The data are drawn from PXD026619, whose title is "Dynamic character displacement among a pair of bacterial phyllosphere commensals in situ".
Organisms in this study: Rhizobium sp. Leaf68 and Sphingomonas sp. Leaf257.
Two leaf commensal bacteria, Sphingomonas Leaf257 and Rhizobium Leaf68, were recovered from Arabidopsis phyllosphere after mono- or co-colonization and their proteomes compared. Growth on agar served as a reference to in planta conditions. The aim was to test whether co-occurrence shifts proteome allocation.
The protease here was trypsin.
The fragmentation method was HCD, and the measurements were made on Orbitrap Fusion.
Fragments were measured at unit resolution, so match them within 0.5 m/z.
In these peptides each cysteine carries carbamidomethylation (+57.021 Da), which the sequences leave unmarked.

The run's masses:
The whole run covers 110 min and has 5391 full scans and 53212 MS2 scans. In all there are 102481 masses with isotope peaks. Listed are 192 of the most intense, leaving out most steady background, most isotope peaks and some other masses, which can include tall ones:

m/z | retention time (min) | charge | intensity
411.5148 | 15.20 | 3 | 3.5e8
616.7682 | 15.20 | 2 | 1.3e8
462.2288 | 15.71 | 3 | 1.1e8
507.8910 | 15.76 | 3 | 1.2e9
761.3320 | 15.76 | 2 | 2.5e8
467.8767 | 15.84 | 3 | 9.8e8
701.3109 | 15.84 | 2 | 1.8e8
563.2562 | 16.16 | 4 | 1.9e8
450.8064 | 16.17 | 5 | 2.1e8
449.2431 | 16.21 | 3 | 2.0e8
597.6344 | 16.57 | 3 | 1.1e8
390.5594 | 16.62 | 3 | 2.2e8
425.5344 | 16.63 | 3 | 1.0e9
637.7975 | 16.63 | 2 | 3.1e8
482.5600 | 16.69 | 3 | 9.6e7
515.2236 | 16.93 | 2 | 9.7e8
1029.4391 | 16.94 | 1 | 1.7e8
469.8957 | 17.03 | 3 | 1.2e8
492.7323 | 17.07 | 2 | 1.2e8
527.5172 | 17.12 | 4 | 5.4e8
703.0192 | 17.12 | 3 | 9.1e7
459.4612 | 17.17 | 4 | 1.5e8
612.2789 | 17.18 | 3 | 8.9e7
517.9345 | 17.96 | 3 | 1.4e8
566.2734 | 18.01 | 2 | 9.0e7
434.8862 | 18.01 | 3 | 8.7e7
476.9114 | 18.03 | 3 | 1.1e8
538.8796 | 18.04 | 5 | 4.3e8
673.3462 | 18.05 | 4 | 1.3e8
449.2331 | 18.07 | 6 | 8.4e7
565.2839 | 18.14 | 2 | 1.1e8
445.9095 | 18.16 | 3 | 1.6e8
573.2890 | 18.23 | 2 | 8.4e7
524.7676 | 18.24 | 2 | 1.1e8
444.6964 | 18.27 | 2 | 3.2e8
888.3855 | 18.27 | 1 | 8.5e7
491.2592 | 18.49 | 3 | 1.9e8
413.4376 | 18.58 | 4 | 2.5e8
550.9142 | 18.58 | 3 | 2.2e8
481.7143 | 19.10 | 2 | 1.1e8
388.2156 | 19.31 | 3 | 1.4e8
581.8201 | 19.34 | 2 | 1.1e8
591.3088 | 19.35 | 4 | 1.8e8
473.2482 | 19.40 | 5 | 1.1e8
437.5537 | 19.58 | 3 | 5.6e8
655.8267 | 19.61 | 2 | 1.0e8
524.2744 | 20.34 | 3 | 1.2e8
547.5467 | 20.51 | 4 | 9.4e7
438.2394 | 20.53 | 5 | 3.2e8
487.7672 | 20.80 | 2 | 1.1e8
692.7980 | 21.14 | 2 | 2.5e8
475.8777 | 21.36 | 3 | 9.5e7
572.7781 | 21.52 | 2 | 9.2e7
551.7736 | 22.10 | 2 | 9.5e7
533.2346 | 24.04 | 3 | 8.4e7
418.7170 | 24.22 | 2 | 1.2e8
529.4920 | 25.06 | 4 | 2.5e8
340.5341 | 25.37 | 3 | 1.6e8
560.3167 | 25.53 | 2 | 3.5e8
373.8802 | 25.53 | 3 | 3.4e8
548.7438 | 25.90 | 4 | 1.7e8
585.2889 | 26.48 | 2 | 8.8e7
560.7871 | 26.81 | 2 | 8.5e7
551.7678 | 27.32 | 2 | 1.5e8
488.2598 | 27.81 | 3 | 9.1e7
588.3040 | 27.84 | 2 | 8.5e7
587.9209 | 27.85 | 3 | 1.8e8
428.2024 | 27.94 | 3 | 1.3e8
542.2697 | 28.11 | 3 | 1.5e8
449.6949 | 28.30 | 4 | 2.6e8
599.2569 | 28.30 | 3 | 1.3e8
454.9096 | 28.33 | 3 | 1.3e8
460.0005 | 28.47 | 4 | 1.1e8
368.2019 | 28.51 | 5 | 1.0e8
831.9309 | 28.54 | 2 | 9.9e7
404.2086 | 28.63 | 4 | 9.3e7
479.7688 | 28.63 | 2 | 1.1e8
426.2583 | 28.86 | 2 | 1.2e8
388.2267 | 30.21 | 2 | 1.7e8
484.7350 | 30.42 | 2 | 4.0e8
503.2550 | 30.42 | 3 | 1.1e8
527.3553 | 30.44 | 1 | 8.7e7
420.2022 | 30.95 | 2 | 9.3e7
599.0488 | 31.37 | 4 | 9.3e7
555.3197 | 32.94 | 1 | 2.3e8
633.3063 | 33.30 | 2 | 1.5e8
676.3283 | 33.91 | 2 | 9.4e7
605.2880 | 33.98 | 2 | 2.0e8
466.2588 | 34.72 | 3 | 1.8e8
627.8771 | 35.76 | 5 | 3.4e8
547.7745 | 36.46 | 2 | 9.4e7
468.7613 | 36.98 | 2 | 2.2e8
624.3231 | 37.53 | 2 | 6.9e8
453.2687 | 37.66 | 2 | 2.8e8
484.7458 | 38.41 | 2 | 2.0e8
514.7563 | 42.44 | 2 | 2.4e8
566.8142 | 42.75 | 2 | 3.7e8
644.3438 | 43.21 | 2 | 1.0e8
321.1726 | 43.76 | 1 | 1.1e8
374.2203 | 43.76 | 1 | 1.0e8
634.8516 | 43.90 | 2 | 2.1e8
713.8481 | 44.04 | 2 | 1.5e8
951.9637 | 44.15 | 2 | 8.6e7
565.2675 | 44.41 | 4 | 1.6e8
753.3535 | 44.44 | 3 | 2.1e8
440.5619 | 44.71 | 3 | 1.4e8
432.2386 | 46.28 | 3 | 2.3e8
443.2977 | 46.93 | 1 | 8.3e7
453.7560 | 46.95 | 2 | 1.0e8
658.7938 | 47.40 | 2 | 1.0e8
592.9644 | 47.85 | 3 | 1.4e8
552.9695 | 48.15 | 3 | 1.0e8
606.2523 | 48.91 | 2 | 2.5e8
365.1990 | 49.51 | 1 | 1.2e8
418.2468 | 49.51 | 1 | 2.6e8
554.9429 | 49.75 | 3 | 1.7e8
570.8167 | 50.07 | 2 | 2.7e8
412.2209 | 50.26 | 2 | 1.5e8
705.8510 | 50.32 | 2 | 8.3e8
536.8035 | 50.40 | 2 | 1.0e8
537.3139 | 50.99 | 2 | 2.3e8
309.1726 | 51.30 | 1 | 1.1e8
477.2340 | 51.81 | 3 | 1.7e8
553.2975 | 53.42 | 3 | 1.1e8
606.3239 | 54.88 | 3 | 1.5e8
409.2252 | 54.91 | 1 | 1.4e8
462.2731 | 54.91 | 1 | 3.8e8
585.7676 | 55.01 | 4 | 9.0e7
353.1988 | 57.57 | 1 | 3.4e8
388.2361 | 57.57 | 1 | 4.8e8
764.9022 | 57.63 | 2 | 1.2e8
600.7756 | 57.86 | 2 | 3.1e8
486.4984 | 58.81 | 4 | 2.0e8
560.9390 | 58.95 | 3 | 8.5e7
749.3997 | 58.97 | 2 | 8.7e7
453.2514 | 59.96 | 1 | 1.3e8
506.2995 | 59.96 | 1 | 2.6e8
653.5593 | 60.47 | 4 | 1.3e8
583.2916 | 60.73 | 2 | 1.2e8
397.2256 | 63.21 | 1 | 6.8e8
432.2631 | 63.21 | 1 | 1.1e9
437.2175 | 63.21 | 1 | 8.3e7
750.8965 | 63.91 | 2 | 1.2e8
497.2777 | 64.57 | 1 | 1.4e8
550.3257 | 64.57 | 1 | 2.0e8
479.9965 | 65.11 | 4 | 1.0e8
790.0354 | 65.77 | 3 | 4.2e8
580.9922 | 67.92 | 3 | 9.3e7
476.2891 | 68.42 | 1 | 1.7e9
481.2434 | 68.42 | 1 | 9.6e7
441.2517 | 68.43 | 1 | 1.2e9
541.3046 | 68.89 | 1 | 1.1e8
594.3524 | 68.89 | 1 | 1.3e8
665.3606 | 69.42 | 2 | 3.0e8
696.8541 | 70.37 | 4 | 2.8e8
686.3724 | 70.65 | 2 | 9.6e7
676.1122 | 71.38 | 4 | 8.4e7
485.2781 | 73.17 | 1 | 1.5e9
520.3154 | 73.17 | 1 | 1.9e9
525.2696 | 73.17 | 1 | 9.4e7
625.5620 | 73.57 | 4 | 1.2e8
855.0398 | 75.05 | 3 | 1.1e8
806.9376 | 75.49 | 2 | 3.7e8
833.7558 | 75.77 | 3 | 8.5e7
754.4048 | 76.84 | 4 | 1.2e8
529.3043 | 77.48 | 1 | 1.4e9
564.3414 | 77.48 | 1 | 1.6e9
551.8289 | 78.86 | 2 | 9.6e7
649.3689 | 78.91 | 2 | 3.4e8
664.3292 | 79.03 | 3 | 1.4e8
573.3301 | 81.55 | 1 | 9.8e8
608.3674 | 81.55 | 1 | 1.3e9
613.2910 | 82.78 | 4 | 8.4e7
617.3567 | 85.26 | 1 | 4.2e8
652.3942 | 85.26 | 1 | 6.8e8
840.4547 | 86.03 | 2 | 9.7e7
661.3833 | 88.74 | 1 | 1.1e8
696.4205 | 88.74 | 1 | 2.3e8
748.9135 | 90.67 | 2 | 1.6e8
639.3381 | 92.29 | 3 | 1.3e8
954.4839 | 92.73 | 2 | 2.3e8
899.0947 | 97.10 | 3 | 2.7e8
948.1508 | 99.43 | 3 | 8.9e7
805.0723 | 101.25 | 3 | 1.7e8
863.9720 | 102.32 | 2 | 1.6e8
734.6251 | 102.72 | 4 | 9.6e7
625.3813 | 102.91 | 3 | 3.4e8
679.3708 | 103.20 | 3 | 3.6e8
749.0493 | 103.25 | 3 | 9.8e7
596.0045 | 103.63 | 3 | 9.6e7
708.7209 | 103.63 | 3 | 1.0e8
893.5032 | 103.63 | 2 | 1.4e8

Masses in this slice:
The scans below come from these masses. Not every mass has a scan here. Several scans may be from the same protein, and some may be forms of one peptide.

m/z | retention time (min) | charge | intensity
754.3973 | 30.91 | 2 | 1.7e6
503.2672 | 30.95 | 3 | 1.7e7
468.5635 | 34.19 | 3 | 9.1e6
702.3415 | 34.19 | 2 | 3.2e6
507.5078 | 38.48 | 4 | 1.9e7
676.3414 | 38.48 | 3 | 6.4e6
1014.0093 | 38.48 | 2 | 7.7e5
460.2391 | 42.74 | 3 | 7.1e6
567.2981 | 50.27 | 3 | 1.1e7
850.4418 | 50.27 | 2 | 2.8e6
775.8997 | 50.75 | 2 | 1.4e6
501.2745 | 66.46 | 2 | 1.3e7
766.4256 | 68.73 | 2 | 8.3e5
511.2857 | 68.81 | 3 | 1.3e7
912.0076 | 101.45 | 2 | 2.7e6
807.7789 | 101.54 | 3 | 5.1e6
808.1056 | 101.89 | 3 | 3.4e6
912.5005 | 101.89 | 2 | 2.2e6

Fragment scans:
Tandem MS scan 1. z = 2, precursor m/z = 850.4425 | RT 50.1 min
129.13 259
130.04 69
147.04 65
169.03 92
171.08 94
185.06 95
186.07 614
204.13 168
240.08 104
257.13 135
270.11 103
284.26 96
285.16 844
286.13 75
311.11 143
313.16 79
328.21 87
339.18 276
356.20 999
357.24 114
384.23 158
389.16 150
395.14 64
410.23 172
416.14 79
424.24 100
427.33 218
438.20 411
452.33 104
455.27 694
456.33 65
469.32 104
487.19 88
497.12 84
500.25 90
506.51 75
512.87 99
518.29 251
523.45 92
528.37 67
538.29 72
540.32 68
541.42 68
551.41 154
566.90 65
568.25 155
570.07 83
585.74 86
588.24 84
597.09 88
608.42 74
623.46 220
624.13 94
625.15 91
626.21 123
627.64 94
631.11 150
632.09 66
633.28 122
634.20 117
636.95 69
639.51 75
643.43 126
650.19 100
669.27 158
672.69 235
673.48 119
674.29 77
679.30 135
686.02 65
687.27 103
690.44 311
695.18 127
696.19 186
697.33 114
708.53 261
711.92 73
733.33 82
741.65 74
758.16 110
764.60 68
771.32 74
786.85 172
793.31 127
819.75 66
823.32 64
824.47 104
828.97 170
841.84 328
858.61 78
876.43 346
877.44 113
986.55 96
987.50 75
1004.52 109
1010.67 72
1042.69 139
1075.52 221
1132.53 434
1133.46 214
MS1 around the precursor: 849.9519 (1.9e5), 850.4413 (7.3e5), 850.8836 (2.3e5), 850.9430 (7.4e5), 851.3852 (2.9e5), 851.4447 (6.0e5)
Peak annotations:
  147.04 y1
  204.13 y2
  389.16 y4
  518.29 y5
  633.28 y6
  690.44 y7
  876.43 y8
  1004.52 y9
  1075.52 y10
  538.29 y10(2+)
  1132.53 y11
  566.90 y11(2+)
  623.46 y12(2+)
  708.53 y14(2+)
  186.07 b2
  285.16 b3
  356.20 b4
  455.27 b5
  568.25 b6
  824.47 b9
  1010.67 b10
  129.13 y1-H2O
  500.25 y5-H2O
  169.03 b2-NH3
  339.18 b4-NH3
  438.20 b5-NH3
  551.41 b6-NH3
  608.42 b7-NH3
  257.13 a3
  328.21 a4
  427.33 a5
  540.32 a6
  841.84 p-H2O(2+)
  357.24 b4 iso1
  456.33 b5 iso1
  877.44 y8 iso1
  1133.46 y11 iso1
Proposed sequence: ANVAVIGAQWGDEGKGK (confidence 99%)
Source protein: Adenylosuccinate synthetase (purA, A0ABU5LM32, Sphingomonas sanguinis)

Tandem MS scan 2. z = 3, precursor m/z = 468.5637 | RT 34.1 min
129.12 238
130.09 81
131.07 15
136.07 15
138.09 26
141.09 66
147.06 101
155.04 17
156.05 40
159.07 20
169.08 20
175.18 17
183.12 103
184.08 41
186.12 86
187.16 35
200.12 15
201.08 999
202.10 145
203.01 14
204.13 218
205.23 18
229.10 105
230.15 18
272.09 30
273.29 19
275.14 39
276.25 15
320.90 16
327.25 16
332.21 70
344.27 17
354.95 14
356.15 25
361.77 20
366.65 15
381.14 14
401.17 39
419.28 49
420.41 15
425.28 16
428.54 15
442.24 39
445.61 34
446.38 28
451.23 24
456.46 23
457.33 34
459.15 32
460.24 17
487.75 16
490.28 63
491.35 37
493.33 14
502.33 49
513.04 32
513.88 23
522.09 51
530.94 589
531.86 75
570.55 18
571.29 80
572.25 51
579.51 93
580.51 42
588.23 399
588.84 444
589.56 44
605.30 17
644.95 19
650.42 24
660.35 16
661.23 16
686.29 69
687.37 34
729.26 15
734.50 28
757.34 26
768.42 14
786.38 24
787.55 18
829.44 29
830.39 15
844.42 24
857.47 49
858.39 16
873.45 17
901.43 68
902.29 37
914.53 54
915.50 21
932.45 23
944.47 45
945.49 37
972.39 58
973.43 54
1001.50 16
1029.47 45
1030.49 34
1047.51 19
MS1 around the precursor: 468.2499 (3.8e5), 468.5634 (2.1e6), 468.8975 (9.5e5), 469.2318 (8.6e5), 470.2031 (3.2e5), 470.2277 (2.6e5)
Peak annotations:
  147.06 y1
  204.13 y2
  275.14 y3
  138.09 y3(2+)
  332.21 y4
  419.28 y5
  490.28 y6
  502.33 y10(2+)
  530.94 y11(2+)
  588.23 y12(2+)
  229.10 b2
  914.53 b8
  129.12 y1-H2O
  186.12 y2-H2O
  579.51 y12-H2O(2+)
  201.08 a2
  420.41 y5 iso1
  915.50 b8 iso1
Proposed sequence: DLDGLREDASGAGK (confidence 99%)
Source protein: Adenylosuccinate synthetase (purA, A0ABU5LM32, Sphingomonas sanguinis)

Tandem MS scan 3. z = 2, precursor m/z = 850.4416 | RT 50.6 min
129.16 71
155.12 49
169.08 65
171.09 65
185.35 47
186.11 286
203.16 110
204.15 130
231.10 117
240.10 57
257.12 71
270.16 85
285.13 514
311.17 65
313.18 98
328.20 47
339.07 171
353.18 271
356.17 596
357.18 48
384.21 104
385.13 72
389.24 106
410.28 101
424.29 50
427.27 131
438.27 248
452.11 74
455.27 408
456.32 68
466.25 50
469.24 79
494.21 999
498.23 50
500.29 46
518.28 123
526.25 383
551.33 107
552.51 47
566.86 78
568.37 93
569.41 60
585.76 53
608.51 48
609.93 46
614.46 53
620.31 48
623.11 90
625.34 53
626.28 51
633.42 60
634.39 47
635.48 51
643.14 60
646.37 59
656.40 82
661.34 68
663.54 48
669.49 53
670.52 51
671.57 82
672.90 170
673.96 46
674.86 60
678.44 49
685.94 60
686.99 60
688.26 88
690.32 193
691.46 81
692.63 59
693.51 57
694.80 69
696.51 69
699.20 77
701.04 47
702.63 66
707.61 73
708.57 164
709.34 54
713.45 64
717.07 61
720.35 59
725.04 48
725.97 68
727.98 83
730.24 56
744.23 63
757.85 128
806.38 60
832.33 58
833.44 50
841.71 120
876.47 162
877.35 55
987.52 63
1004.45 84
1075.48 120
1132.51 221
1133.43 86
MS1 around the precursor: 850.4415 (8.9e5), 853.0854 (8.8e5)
The same precursor as scan 1 and at about the same time. Shared peaks include scan 1's y5, y6, y7, y8, y9, y10, y11 and y14(2+).
Peak annotations:
  204.15 y2
  389.24 y4
  518.28 y5
  633.42 y6
  690.32 y7
  876.47 y8
  1004.45 y9
  1075.48 y10
  1132.51 y11
  672.90 y13(2+)
  708.57 y14(2+)
  757.85 y15(2+)
  186.11 b2
  285.13 b3
  356.17 b4
  455.27 b5
  568.37 b6
  625.34 b7
  696.51 b8
  129.16 y1-H2O
  500.29 y5-H2O
  987.52 y9-NH3
  169.08 b2-NH3
  339.07 b4-NH3
  438.27 b5-NH3
  551.33 b6-NH3
  678.44 b8-H2O
  257.12 a3
  328.20 a4
  427.27 a5
  841.71 p-H2O(2+)
  357.18 b4 iso1
  456.32 b5 iso1
  552.51 b6-NH3 iso1
  691.46 y7 iso1
  877.35 y8 iso1
  1133.43 y11 iso1
Proposed sequence: ANVAVIGAQWGDEGKGK (confidence 99%)
Source protein: Adenylosuccinate synthetase (purA, A0ABU5LM32, Sphingomonas sanguinis)

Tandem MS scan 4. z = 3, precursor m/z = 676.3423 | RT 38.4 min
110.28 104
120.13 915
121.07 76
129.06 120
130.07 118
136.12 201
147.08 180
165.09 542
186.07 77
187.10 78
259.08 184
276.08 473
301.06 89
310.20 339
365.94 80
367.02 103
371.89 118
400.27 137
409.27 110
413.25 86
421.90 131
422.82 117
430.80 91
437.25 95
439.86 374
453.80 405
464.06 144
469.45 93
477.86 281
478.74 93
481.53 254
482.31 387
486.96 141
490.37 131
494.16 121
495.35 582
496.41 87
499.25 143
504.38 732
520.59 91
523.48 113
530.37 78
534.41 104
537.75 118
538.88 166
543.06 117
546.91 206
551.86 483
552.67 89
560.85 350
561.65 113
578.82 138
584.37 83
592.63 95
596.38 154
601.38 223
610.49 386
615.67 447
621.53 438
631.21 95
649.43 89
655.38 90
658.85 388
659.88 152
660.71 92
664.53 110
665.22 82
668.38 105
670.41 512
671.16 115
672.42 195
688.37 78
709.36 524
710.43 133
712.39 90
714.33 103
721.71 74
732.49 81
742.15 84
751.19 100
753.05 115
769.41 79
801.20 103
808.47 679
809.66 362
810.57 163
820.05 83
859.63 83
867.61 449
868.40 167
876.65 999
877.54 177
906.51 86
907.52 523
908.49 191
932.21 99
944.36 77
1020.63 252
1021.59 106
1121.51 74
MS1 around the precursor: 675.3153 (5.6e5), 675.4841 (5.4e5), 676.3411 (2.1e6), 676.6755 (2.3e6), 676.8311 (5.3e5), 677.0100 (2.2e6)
Peak annotations:
  147.08 y1
  310.20 y2
  409.27 y3
  709.36 y6
  808.47 y7
  907.52 y8
  1020.63 y9
  1121.51 y10
  751.19 y14(2+)
  876.65 y17(2+)
  276.08 b2
  712.39 b7
  769.41 b8
  906.51 b9
  453.80 b9(2+)
  504.38 b10(2+)
  560.85 b11(2+)
  610.49 b12(2+)
  688.37 b14(2+)
  753.05 b15(2+)
  859.63 b17(2+)
  551.86 b11-H2O(2+)
  499.25 a5
  670.41 p-H2O(3+)
  120.13 immonium F
  136.12 immonium Y
  710.43 y6 iso1
  809.66 y7 iso1
  908.49 y8 iso1
  1021.59 y9 iso1
Proposed sequence: FQGGHNAGHTLVVGENVYK (confidence 99%)
Source protein: Adenylosuccinate synthetase (purA, A0ABU5LM32, Sphingomonas sanguinis)

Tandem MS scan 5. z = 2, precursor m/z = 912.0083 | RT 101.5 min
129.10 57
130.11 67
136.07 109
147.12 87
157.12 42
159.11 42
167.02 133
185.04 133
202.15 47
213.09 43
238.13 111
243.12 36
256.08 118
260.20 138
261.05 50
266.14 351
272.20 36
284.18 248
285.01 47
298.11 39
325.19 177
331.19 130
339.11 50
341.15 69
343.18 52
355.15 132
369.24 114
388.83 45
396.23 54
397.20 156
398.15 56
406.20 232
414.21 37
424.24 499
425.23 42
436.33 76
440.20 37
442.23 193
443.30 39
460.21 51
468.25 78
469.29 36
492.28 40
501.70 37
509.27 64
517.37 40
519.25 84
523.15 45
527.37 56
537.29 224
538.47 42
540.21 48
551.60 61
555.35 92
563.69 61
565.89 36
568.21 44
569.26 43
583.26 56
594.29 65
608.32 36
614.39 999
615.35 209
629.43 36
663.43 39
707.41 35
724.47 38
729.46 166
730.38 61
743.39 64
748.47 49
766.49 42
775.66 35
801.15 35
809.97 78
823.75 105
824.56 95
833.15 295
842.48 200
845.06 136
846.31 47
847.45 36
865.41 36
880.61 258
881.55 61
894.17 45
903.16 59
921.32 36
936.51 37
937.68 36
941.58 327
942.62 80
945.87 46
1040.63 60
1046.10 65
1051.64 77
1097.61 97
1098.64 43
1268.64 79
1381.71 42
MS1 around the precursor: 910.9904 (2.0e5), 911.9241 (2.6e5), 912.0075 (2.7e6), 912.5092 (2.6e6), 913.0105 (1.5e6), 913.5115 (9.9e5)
Peak annotations:
  147.12 y1
  260.20 y2
  331.19 y3
  517.37 y4
  614.39 y5
  729.46 y6
  842.48 y7
  941.58 y8
  1040.63 y9
  1097.61 y10
  1268.64 y12
  1381.71 y13
  833.15 y16(2+)
  256.08 b3
  343.18 b4
  442.23 b5
  555.35 b6
  129.10 y1-H2O
  130.11 y1-NH3
  238.13 b3-H2O
  325.19 b4-H2O
  424.24 b5-H2O
  537.29 b6-H2O
  594.29 b7-H2O
  865.41 b10-NH3
  414.21 a5
  527.37 a6
  443.30 b5 iso1
  538.47 b6-H2O iso1
  615.35 y5 iso1
  730.38 y6 iso1
  942.62 y8 iso1
  1098.64 y10 iso1
Proposed sequence: GTPSVIGNGVVLDPWALK (confidence 99%)
Source protein: Adenylosuccinate synthetase (purA, A0ABU5LM32, Sphingomonas sanguinis)

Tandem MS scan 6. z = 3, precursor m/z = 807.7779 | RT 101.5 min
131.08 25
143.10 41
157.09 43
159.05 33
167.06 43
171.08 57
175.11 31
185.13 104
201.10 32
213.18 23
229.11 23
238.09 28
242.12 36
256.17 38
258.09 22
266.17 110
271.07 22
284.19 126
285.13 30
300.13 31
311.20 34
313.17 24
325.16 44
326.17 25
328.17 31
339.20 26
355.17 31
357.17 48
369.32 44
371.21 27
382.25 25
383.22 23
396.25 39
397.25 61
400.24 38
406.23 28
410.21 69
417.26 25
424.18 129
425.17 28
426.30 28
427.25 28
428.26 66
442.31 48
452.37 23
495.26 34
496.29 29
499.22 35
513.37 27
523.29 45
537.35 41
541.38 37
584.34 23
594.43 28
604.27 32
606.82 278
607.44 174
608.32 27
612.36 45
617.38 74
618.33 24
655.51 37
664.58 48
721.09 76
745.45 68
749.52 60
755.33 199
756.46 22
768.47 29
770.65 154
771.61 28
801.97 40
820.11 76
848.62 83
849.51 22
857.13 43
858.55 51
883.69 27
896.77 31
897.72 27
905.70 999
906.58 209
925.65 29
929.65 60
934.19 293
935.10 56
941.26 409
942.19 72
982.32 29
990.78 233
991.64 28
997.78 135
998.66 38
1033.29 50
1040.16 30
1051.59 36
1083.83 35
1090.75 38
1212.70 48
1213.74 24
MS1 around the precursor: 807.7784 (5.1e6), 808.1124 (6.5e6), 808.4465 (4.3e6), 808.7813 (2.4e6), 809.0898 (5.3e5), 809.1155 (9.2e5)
Relative to scan 5, this peptide measures about 598.31 Da heavier. Shared peaks include that scan's b3 and b5. Shifted by that mass: that scan's y1 to 745.45 (y6 here), y2 to 858.55 (y7 here), y5 to 1212.70 (y10 here).
Peak annotations:
  175.11 y1
  417.26 y3
  617.38 y5
  745.45 y6
  858.55 y7
  1212.70 y10
  606.82 y10(2+)
  770.65 y13(2+)
  848.62 y15(2+)
  905.70 y16(2+)
  934.19 y17(2+)
  990.78 y18(2+)
  256.17 b3
  442.31 b5
  612.36 b7
  424.18 b5-H2O
  131.08 a2
  755.33 y21(3+) or a9
  425.17 b5-H2O iso1
  618.33 y5 iso1
  1213.74 y10 iso1
Proposed sequence: GTPSVIGNGVVLDPWALKAEIER (confidence 99%)
Source protein: Adenylosuccinate synthetase (purA, A0ABU5LM32, Sphingomonas sanguinis)

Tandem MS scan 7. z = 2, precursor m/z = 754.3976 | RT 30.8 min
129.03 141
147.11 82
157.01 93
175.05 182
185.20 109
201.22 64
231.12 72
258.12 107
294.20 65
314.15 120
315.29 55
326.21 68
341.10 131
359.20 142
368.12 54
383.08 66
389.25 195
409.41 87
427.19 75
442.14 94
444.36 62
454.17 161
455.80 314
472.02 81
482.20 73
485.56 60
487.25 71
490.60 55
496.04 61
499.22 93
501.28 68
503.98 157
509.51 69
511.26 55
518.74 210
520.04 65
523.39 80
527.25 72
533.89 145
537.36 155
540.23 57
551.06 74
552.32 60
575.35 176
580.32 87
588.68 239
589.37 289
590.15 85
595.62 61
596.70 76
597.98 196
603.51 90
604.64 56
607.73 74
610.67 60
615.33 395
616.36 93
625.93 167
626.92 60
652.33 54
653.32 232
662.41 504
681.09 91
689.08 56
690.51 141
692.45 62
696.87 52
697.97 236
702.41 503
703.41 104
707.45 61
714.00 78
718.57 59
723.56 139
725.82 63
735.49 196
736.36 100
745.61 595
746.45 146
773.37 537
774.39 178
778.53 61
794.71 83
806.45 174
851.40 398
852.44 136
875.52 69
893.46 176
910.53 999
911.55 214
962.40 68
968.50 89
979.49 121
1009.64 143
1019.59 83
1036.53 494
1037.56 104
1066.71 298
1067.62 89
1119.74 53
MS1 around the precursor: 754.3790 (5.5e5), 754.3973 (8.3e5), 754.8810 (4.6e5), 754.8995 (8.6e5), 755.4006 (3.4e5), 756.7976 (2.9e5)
Peak annotations:
  175.05 y1
  389.25 y3
  615.33 y5
  702.41 y6
  773.37 y7
  910.53 y8
  455.80 y8(2+)
  1009.64 y9
  1066.71 y10
  533.89 y10(2+)
  597.98 y11(2+)
  662.41 y12(2+)
  697.97 y13(2+)
  185.20 b2
  314.15 b3
  442.14 b4
  499.22 b5
  735.49 b7
  806.45 b8
  893.46 b9
  1119.74 b11
  501.28 y4-NH3
  482.20 b5-NH3
  580.32 b6-H2O
  875.52 b9-H2O
  707.45 a7
  778.53 a8
  157.01 a2 or y1-H2O
  745.61 p-H2O(2+)
  616.36 y5 iso1
  703.41 y6 iso1
  736.36 b7 iso1
  774.39 y7 iso1
  911.55 y8 iso1
  1067.62 y10 iso1
Proposed sequence: LAEQGVHASPETLR (confidence 99%)
Source protein: Adenylosuccinate synthetase (purA, A0ABU5LM32, Sphingomonas sanguinis)

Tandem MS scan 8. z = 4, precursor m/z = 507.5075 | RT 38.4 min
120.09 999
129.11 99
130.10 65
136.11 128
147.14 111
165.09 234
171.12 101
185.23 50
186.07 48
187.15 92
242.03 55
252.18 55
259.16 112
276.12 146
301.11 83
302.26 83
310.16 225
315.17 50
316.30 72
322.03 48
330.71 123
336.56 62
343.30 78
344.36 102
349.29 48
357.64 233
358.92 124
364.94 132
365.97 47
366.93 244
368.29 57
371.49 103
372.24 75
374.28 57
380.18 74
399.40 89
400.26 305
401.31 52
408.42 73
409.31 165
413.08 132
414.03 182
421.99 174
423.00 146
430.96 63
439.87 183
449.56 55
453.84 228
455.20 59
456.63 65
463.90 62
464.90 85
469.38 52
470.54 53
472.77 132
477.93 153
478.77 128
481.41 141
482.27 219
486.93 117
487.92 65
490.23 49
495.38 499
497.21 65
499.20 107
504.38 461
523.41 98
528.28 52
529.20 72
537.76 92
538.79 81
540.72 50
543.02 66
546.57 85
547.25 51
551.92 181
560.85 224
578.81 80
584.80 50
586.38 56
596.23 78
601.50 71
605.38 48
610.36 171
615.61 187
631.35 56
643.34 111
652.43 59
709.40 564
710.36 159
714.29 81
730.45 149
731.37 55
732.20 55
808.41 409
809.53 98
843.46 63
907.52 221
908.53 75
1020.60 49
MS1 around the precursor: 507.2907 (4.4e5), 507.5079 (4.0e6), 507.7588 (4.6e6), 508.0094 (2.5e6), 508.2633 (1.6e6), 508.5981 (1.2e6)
Same neutral mass as scan 4, in a different charge state and at about the same time. Shared peaks include scan 4's b12(2+), y1, y2, y3, y6, y7, y8 and y9.
Peak annotations:
  147.14 y1
  310.16 y2
  409.31 y3
  523.41 y4
  652.43 y5
  709.40 y6
  808.41 y7
  907.52 y8
  1020.60 y9
  276.12 b2
  453.84 b9(2+)
  504.38 b10(2+)
  560.85 b11(2+)
  610.36 b12(2+)
  129.11 y1-H2O
  259.16 b2-NH3
  315.17 b3-H2O
  495.38 b10-H2O(2+)
  551.92 b11-H2O(2+)
  499.20 a5
  120.09 immonium F
  136.11 immonium Y
  710.36 y6 iso1
  809.53 y7 iso1
  908.53 y8 iso1
Proposed sequence: FQGGHNAGHTLVVGENVYK (confidence 99%)
Source protein: Adenylosuccinate synthetase (purA, A0ABU5LM32, Sphingomonas sanguinis)

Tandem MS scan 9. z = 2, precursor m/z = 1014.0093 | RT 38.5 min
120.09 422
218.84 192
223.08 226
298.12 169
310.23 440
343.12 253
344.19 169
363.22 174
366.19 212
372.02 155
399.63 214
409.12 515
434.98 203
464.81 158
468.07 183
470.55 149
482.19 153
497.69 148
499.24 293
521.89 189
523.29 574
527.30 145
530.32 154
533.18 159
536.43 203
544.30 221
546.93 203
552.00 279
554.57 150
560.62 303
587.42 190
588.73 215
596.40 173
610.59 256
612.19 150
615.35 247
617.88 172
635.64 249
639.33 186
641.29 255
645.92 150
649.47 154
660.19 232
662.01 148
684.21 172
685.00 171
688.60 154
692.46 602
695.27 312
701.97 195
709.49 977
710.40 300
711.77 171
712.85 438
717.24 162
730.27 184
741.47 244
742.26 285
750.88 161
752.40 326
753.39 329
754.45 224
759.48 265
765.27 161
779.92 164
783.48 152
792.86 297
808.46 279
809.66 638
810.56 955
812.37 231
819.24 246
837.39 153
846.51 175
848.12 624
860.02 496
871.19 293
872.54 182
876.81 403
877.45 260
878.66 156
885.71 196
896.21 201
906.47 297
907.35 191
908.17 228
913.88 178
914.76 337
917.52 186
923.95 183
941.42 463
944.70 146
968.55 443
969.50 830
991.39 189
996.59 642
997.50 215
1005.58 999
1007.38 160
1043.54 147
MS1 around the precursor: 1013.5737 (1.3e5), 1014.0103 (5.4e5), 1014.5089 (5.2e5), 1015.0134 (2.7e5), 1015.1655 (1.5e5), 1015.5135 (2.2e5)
The same neutral mass as scan 4, at another charge and at about the same time. Shared peaks include scan 4's b9, y2, y6, y7 and y17(2+).
Peak annotations:
  310.23 y2
  523.29 y4
  709.49 y6
  808.46 y7
  848.12 y16(2+)
  876.81 y17(2+)
  527.30 b5
  641.29 b6
  906.47 b9
  695.27 b7-NH3
  752.40 b8-NH3
  499.24 a5
  710.40 y6 iso1
  907.35 b9 iso1
Proposed sequence: FQGGHNAGHTLVVGENVYK (confidence 99%)
Source protein: Adenylosuccinate synthetase (purA, A0ABU5LM32, Sphingomonas sanguinis)

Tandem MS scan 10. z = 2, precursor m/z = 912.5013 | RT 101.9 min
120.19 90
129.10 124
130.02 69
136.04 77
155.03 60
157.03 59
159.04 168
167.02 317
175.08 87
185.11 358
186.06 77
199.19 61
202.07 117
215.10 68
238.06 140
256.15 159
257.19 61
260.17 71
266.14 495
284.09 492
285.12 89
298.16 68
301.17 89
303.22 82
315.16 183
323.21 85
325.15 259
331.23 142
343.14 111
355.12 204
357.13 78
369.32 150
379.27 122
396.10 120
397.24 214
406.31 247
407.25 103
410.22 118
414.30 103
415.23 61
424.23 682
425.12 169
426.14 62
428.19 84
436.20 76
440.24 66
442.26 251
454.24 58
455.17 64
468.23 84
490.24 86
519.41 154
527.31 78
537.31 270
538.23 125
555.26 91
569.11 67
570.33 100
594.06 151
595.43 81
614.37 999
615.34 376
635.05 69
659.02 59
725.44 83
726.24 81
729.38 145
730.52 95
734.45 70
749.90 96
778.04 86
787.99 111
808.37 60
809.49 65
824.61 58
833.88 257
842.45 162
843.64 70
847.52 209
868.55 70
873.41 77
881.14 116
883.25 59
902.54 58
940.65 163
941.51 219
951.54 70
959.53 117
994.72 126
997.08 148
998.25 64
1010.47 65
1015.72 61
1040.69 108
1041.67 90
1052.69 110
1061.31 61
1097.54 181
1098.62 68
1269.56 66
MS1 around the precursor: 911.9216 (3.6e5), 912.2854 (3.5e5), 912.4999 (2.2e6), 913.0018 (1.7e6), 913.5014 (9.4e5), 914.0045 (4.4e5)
Compared with scan 5, the neutral mass is about 0.99 Da heavier. Shared peaks include that scan's y2, y3, y5, y6, y7, y8, y9 and y10.
Peak annotations:
  260.17 y2
  331.23 y3
  614.37 y5
  729.38 y6
  842.45 y7
  941.51 y8
  1040.69 y9
  1097.54 y10
  1269.56 y12
  256.15 b3
  343.14 b4
  442.26 b5
  555.26 b6
  129.10 y1-H2O
  238.06 b3-H2O
  325.15 b4-H2O
  424.23 b5-H2O
  537.31 b6-H2O
  315.16 a4
  414.30 a5
  527.31 a6
  425.12 b5-H2O iso1
  538.23 b6-H2O iso1
  615.34 y5 iso1
  843.64 y7 iso1
  1041.67 y9 iso1
  1098.62 y10 iso1
Proposed sequence: GTPSVIGN(+0.98)GVVLDPWALK (confidence 90%)
Source protein: Adenylosuccinate synthetase (purA, A0ABU5LM32, Sphingomonas sanguinis)

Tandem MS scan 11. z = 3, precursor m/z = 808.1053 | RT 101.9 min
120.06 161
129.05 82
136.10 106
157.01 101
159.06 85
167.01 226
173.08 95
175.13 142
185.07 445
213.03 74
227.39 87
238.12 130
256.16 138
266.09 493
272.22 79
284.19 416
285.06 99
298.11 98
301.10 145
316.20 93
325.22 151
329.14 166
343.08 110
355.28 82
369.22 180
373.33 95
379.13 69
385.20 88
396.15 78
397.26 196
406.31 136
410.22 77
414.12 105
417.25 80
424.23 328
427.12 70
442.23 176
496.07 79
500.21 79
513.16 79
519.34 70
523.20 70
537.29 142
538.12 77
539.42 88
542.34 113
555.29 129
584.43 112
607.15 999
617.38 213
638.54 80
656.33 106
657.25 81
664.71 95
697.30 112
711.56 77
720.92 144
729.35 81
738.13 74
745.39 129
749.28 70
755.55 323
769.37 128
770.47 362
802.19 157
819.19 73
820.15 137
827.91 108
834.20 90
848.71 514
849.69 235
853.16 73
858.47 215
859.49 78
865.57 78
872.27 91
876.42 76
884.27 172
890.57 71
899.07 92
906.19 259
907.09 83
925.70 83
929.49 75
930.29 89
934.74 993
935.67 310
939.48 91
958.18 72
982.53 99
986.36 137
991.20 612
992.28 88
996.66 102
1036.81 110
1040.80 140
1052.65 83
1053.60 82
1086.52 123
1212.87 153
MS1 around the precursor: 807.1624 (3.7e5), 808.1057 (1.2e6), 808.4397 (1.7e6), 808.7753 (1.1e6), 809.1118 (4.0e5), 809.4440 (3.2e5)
Relative to scan 6, this peptide measures about 0.98 Da heavier. Shared peaks include scan 6's y6, y7, y10, y10(2+), y13(2+), y15(2+), y16(2+) and y18(2+).
Peak annotations:
  175.13 y1
  417.25 y3
  617.38 y5
  745.39 y6
  373.33 y6(2+)
  858.47 y7
  929.49 y8
  1212.87 y10
  607.15 y10(2+)
  664.71 y11(2+)
  720.92 y12(2+)
  770.47 y13(2+)
  820.15 y14(2+)
  848.71 y15(2+)
  906.19 y16(2+)
  934.74 y17(2+)
  991.20 y18(2+)
  1040.80 y19(2+)
  755.55 y21(3+)
  256.16 b3
  343.08 b4
  442.23 b5
  555.29 b6
  982.53 b11
  238.12 b3-H2O
  325.22 b4-H2O
  424.23 b5-H2O
  537.29 b6-H2O
  865.57 b10-H2O
  802.19 p-H2O(3+)
  859.49 y7 iso1
Proposed sequence: GTPSVIGN(+0.98)GVVLDPWALKAEIER (confidence 95%)
Source protein: Adenylosuccinate synthetase (purA, A0ABU5LM32, Sphingomonas sanguinis)

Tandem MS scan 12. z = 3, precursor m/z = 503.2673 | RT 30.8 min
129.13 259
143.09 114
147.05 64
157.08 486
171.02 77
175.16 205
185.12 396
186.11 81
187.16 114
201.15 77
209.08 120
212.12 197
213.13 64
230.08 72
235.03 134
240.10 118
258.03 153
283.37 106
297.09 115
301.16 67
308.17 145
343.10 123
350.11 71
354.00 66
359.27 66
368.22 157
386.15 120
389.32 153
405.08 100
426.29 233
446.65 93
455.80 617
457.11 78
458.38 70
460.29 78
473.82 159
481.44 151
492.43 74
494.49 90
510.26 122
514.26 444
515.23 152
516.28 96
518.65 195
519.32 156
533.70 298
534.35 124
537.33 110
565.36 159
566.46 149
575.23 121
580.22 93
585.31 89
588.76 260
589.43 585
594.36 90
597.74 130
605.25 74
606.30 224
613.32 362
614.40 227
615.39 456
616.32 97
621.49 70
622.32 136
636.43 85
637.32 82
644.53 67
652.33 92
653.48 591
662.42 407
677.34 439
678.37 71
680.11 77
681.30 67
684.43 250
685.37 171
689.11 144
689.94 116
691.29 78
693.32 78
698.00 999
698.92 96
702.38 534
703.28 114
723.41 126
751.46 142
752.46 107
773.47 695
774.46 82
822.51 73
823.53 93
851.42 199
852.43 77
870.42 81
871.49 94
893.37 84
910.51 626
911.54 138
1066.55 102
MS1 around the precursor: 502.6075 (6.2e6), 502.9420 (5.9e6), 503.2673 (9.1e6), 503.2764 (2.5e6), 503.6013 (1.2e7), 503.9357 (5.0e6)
Same neutral mass as scan 7, in a different charge state and at about the same time. The peaks in common include that scan's y5, y6, y7, y8, y8(2+), y10, y12(2+) and y13(2+).
Peak annotations:
  175.16 y1
  389.32 y3
  615.39 y5
  308.17 y5(2+)
  702.38 y6
  773.47 y7
  910.51 y8
  455.80 y8(2+)
  1066.55 y10
  662.42 y12(2+)
  698.00 y13(2+)
  185.12 b2
  368.22 b7(2+)
  684.43 y6-H2O
  653.48 y12-H2O(2+)
  359.27 b7-H2O(2+)
  157.08 a2 or y1-H2O
  616.32 y5 iso1
  703.28 y6 iso1
  774.46 y7 iso1
  911.54 y8 iso1
Proposed sequence: LAEQGVHASPETLR (confidence 99%)
Source protein: Adenylosuccinate synthetase (purA, A0ABU5LM32, Sphingomonas sanguinis)

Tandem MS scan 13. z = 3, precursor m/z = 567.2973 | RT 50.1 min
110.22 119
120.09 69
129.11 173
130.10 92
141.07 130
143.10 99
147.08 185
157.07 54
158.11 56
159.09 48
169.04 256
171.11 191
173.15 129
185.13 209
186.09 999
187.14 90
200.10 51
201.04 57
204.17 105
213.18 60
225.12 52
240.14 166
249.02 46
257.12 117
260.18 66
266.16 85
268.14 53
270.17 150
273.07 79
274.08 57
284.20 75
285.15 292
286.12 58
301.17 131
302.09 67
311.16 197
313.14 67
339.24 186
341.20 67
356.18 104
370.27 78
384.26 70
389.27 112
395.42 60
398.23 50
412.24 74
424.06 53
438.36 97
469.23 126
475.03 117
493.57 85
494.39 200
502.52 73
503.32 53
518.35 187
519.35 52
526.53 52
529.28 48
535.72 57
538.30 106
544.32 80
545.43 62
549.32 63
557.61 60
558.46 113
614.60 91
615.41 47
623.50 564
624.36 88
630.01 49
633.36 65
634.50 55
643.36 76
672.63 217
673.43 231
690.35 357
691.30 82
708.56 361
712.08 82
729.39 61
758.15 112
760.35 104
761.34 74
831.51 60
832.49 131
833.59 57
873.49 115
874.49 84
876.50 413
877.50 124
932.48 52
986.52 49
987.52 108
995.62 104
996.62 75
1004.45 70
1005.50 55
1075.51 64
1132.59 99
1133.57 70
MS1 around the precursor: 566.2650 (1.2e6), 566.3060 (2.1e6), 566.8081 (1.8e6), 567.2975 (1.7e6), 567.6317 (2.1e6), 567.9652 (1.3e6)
Same neutral mass as scan 1, at another charge and at about the same time. The peaks in common include scan 1's y7, y8, y9, y10, y10(2+), y11, y12(2+) and y14(2+).
Peak annotations:
  147.08 y1
  204.17 y2
  389.27 y4
  518.35 y5
  633.36 y6
  690.35 y7
  876.50 y8
  1004.45 y9
  1075.51 y10
  538.30 y10(2+)
  1132.59 y11
  623.50 y12(2+)
  708.56 y14(2+)
  758.15 y15(2+)
  186.09 b2
  285.15 b3
  356.18 b4
  129.11 y1-H2O
  169.04 b2-NH3
  268.14 b3-NH3
  158.11 a2
  257.12 a3
  519.35 y5 iso1
  691.30 y7 iso1
  877.50 y8 iso1
  1005.50 y9 iso1
  1133.57 y11 iso1
Proposed sequence: ANVAVIGAQWGDEGKGK (confidence 99%)
Source protein: Adenylosuccinate synthetase (purA, A0ABU5LM32, Sphingomonas sanguinis)

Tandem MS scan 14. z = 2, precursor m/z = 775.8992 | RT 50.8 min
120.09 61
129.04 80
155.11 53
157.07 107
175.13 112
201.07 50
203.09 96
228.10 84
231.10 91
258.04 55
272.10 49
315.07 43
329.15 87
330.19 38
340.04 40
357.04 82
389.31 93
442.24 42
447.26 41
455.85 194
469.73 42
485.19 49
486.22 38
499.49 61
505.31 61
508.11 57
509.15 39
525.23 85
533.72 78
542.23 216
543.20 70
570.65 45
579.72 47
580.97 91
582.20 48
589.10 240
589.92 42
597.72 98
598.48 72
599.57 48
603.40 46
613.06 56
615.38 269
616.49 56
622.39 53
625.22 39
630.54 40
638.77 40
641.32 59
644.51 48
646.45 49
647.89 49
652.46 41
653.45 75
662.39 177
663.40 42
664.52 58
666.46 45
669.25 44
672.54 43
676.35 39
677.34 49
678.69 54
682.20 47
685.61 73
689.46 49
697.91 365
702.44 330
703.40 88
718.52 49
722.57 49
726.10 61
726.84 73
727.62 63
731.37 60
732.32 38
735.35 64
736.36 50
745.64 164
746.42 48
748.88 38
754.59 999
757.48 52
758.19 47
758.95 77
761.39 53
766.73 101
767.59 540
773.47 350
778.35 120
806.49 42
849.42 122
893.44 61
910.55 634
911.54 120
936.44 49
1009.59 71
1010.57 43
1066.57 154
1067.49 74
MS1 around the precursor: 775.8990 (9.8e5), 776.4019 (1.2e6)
Compared with scan 7, this peptide measures about 43.00 Da heavier. Recurring here: scan 7's y7, y8, y8(2+), y9, y10, y11(2+), y12(2+) and y13(2+). Moved by the same mass: that scan's b2 to 228.10, b3 to 357.04, b4 to 485.19, b5 to 542.23, b7 to 778.35.
Peak annotations:
  175.13 y1
  389.31 y3
  615.38 y5
  702.44 y6
  773.47 y7
  910.55 y8
  455.85 y8(2+)
  1009.59 y9
  1066.57 y10
  597.72 y11(2+)
  662.39 y12(2+)
  697.91 y13(2+)
  157.07 b1
  228.10 b2
  357.04 b3
  485.19 b4
  542.23 b5
  641.32 b6
  778.35 b7
  849.42 b8
  936.44 b9
  893.44 y8-NH3
  525.23 b5-NH3
  761.39 b7-NH3
  129.04 a1
  329.15 a3
  766.73 p-H2O(2+)
  543.20 b5 iso1
  616.49 y5 iso1
  703.40 y6 iso1
  911.54 y8 iso1
  1010.57 y9 iso1
  1067.49 y10 iso1
Proposed sequence: (+43.01)-LAEQGVHASPETLR (confidence 85%); none of these (confidence 15%)
Source protein: Adenylosuccinate synthetase (purA, A0ABU5LM32, Sphingomonas sanguinis)

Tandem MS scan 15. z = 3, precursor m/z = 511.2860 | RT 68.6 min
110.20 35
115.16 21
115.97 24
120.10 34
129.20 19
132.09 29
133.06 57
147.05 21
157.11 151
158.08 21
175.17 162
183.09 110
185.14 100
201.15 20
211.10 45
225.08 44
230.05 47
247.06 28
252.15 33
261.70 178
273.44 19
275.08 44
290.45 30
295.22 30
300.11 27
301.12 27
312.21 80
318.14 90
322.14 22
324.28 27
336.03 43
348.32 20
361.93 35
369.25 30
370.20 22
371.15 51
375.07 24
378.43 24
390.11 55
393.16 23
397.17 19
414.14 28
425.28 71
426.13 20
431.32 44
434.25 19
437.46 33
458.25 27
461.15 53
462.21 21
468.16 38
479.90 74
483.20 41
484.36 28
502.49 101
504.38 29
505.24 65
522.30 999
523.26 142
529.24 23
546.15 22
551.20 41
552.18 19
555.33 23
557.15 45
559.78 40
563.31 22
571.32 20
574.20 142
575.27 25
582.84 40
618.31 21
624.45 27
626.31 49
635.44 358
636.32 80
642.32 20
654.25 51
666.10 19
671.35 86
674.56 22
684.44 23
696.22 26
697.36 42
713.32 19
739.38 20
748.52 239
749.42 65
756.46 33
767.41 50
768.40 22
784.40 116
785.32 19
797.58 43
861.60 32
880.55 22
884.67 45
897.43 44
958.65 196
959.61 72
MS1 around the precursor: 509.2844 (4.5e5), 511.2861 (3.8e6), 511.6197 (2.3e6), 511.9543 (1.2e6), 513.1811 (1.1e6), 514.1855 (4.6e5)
Peak annotations:
  175.17 y1
  312.21 y2
  425.28 y3
  522.30 y4
  261.70 y4(2+)
  635.44 y5
  318.14 y5(2+)
  748.52 y6
  861.60 y7
  431.32 y7(2+)
  958.65 y8
  185.14 b2
  300.11 b3
  414.14 b4
  574.20 b5
  671.35 b6
  784.40 b7
  897.43 b8
  504.38 y4-H2O
  157.11 y1-H2O or a2
  110.20 immonium H
  426.13 y3 iso1
  523.26 y4 iso1
  575.27 b5 iso1
  636.32 y5 iso1
  749.42 y6 iso1
  785.32 b7 iso1
  959.61 y8 iso1
Proposed sequence: IADNCPLILPIHR (confidence 99%)
Source protein: a variant or close relative of Adenylosuccinate synthetase (purA, A0ABU5LM32, Sphingomonas sanguinis)

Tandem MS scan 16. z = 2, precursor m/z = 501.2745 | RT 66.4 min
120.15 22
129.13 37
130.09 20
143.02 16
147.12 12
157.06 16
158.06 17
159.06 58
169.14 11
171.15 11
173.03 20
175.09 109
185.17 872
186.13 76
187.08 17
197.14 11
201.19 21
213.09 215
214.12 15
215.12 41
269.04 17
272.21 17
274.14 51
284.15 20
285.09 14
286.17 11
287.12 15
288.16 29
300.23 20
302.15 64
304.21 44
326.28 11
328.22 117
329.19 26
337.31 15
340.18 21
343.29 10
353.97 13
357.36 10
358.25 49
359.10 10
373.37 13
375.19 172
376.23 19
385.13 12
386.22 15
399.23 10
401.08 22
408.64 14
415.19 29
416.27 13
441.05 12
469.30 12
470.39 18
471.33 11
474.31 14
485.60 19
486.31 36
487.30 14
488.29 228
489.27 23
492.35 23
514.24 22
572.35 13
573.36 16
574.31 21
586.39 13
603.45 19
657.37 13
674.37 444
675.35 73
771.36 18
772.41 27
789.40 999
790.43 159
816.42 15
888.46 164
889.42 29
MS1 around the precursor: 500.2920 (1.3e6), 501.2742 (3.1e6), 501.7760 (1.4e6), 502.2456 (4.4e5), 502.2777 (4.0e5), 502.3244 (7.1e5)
Peak annotations:
  175.09 y1
  304.21 y2
  375.19 y3
  488.29 y4
  674.37 y5
  789.40 y6
  888.46 y7
  213.09 b2
  328.22 b3
  514.24 b4
  358.25 y3-NH3
  772.41 y6-NH3
  185.17 a2
  300.23 a3
  486.31 a4
  492.35 p-H2O(2+)
  159.06 immonium W
  359.10 y3-NH3 iso1
  376.23 y3 iso1
  489.27 y4 iso1
  675.35 y5 iso1
  790.43 y6 iso1
  889.42 y7 iso1
Proposed sequence: IVDWLAER (confidence 99%)
Source protein: Adenylosuccinate synthetase (purA, A0ABU5LM32, Sphingomonas sanguinis)

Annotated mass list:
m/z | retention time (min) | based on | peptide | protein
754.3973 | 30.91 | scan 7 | LAEQGVHASPETLR | purA
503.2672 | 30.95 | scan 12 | LAEQGVHASPETLR | purA
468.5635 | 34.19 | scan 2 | DLDGLREDASGAGK | purA
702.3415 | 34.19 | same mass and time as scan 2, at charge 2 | DLDGLREDASGAGK | purA
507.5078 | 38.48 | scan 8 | FQGGHNAGHTLVVGENVYK | purA
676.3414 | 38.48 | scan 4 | FQGGHNAGHTLVVGENVYK | purA
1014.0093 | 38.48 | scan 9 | FQGGHNAGHTLVVGENVYK | purA
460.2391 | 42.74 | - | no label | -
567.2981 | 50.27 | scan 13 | ANVAVIGAQWGDEGKGK | purA
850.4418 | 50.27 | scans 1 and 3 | ANVAVIGAQWGDEGKGK | purA
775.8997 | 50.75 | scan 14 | (+43.01)-LAEQGVHASPETLR | purA
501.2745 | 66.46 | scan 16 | IVDWLAER | purA
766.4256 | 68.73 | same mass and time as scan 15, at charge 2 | IADNCPLILPIHR | a variant or close relative of purA
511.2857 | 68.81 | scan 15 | IADNCPLILPIHR | a variant or close relative of purA
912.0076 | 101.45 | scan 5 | GTPSVIGNGVVLDPWALK | purA
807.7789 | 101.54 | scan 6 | GTPSVIGNGVVLDPWALKAEIER | purA
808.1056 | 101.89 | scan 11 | GTPSVIGN(+0.98)GVVLDPWALKAEIER | purA
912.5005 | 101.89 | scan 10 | GTPSVIGN(+0.98)GVVLDPWALK | purA

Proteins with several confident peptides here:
- Scans 1, 2, 3, 4, 5, 6, 7, 8, 9, 10, 11, 12, 13, 14, 15 and 16: 8 peptides of Adenylosuccinate synthetase (purA, A0ABU5LM32, Sphingomonas sanguinis) or of its close relatives.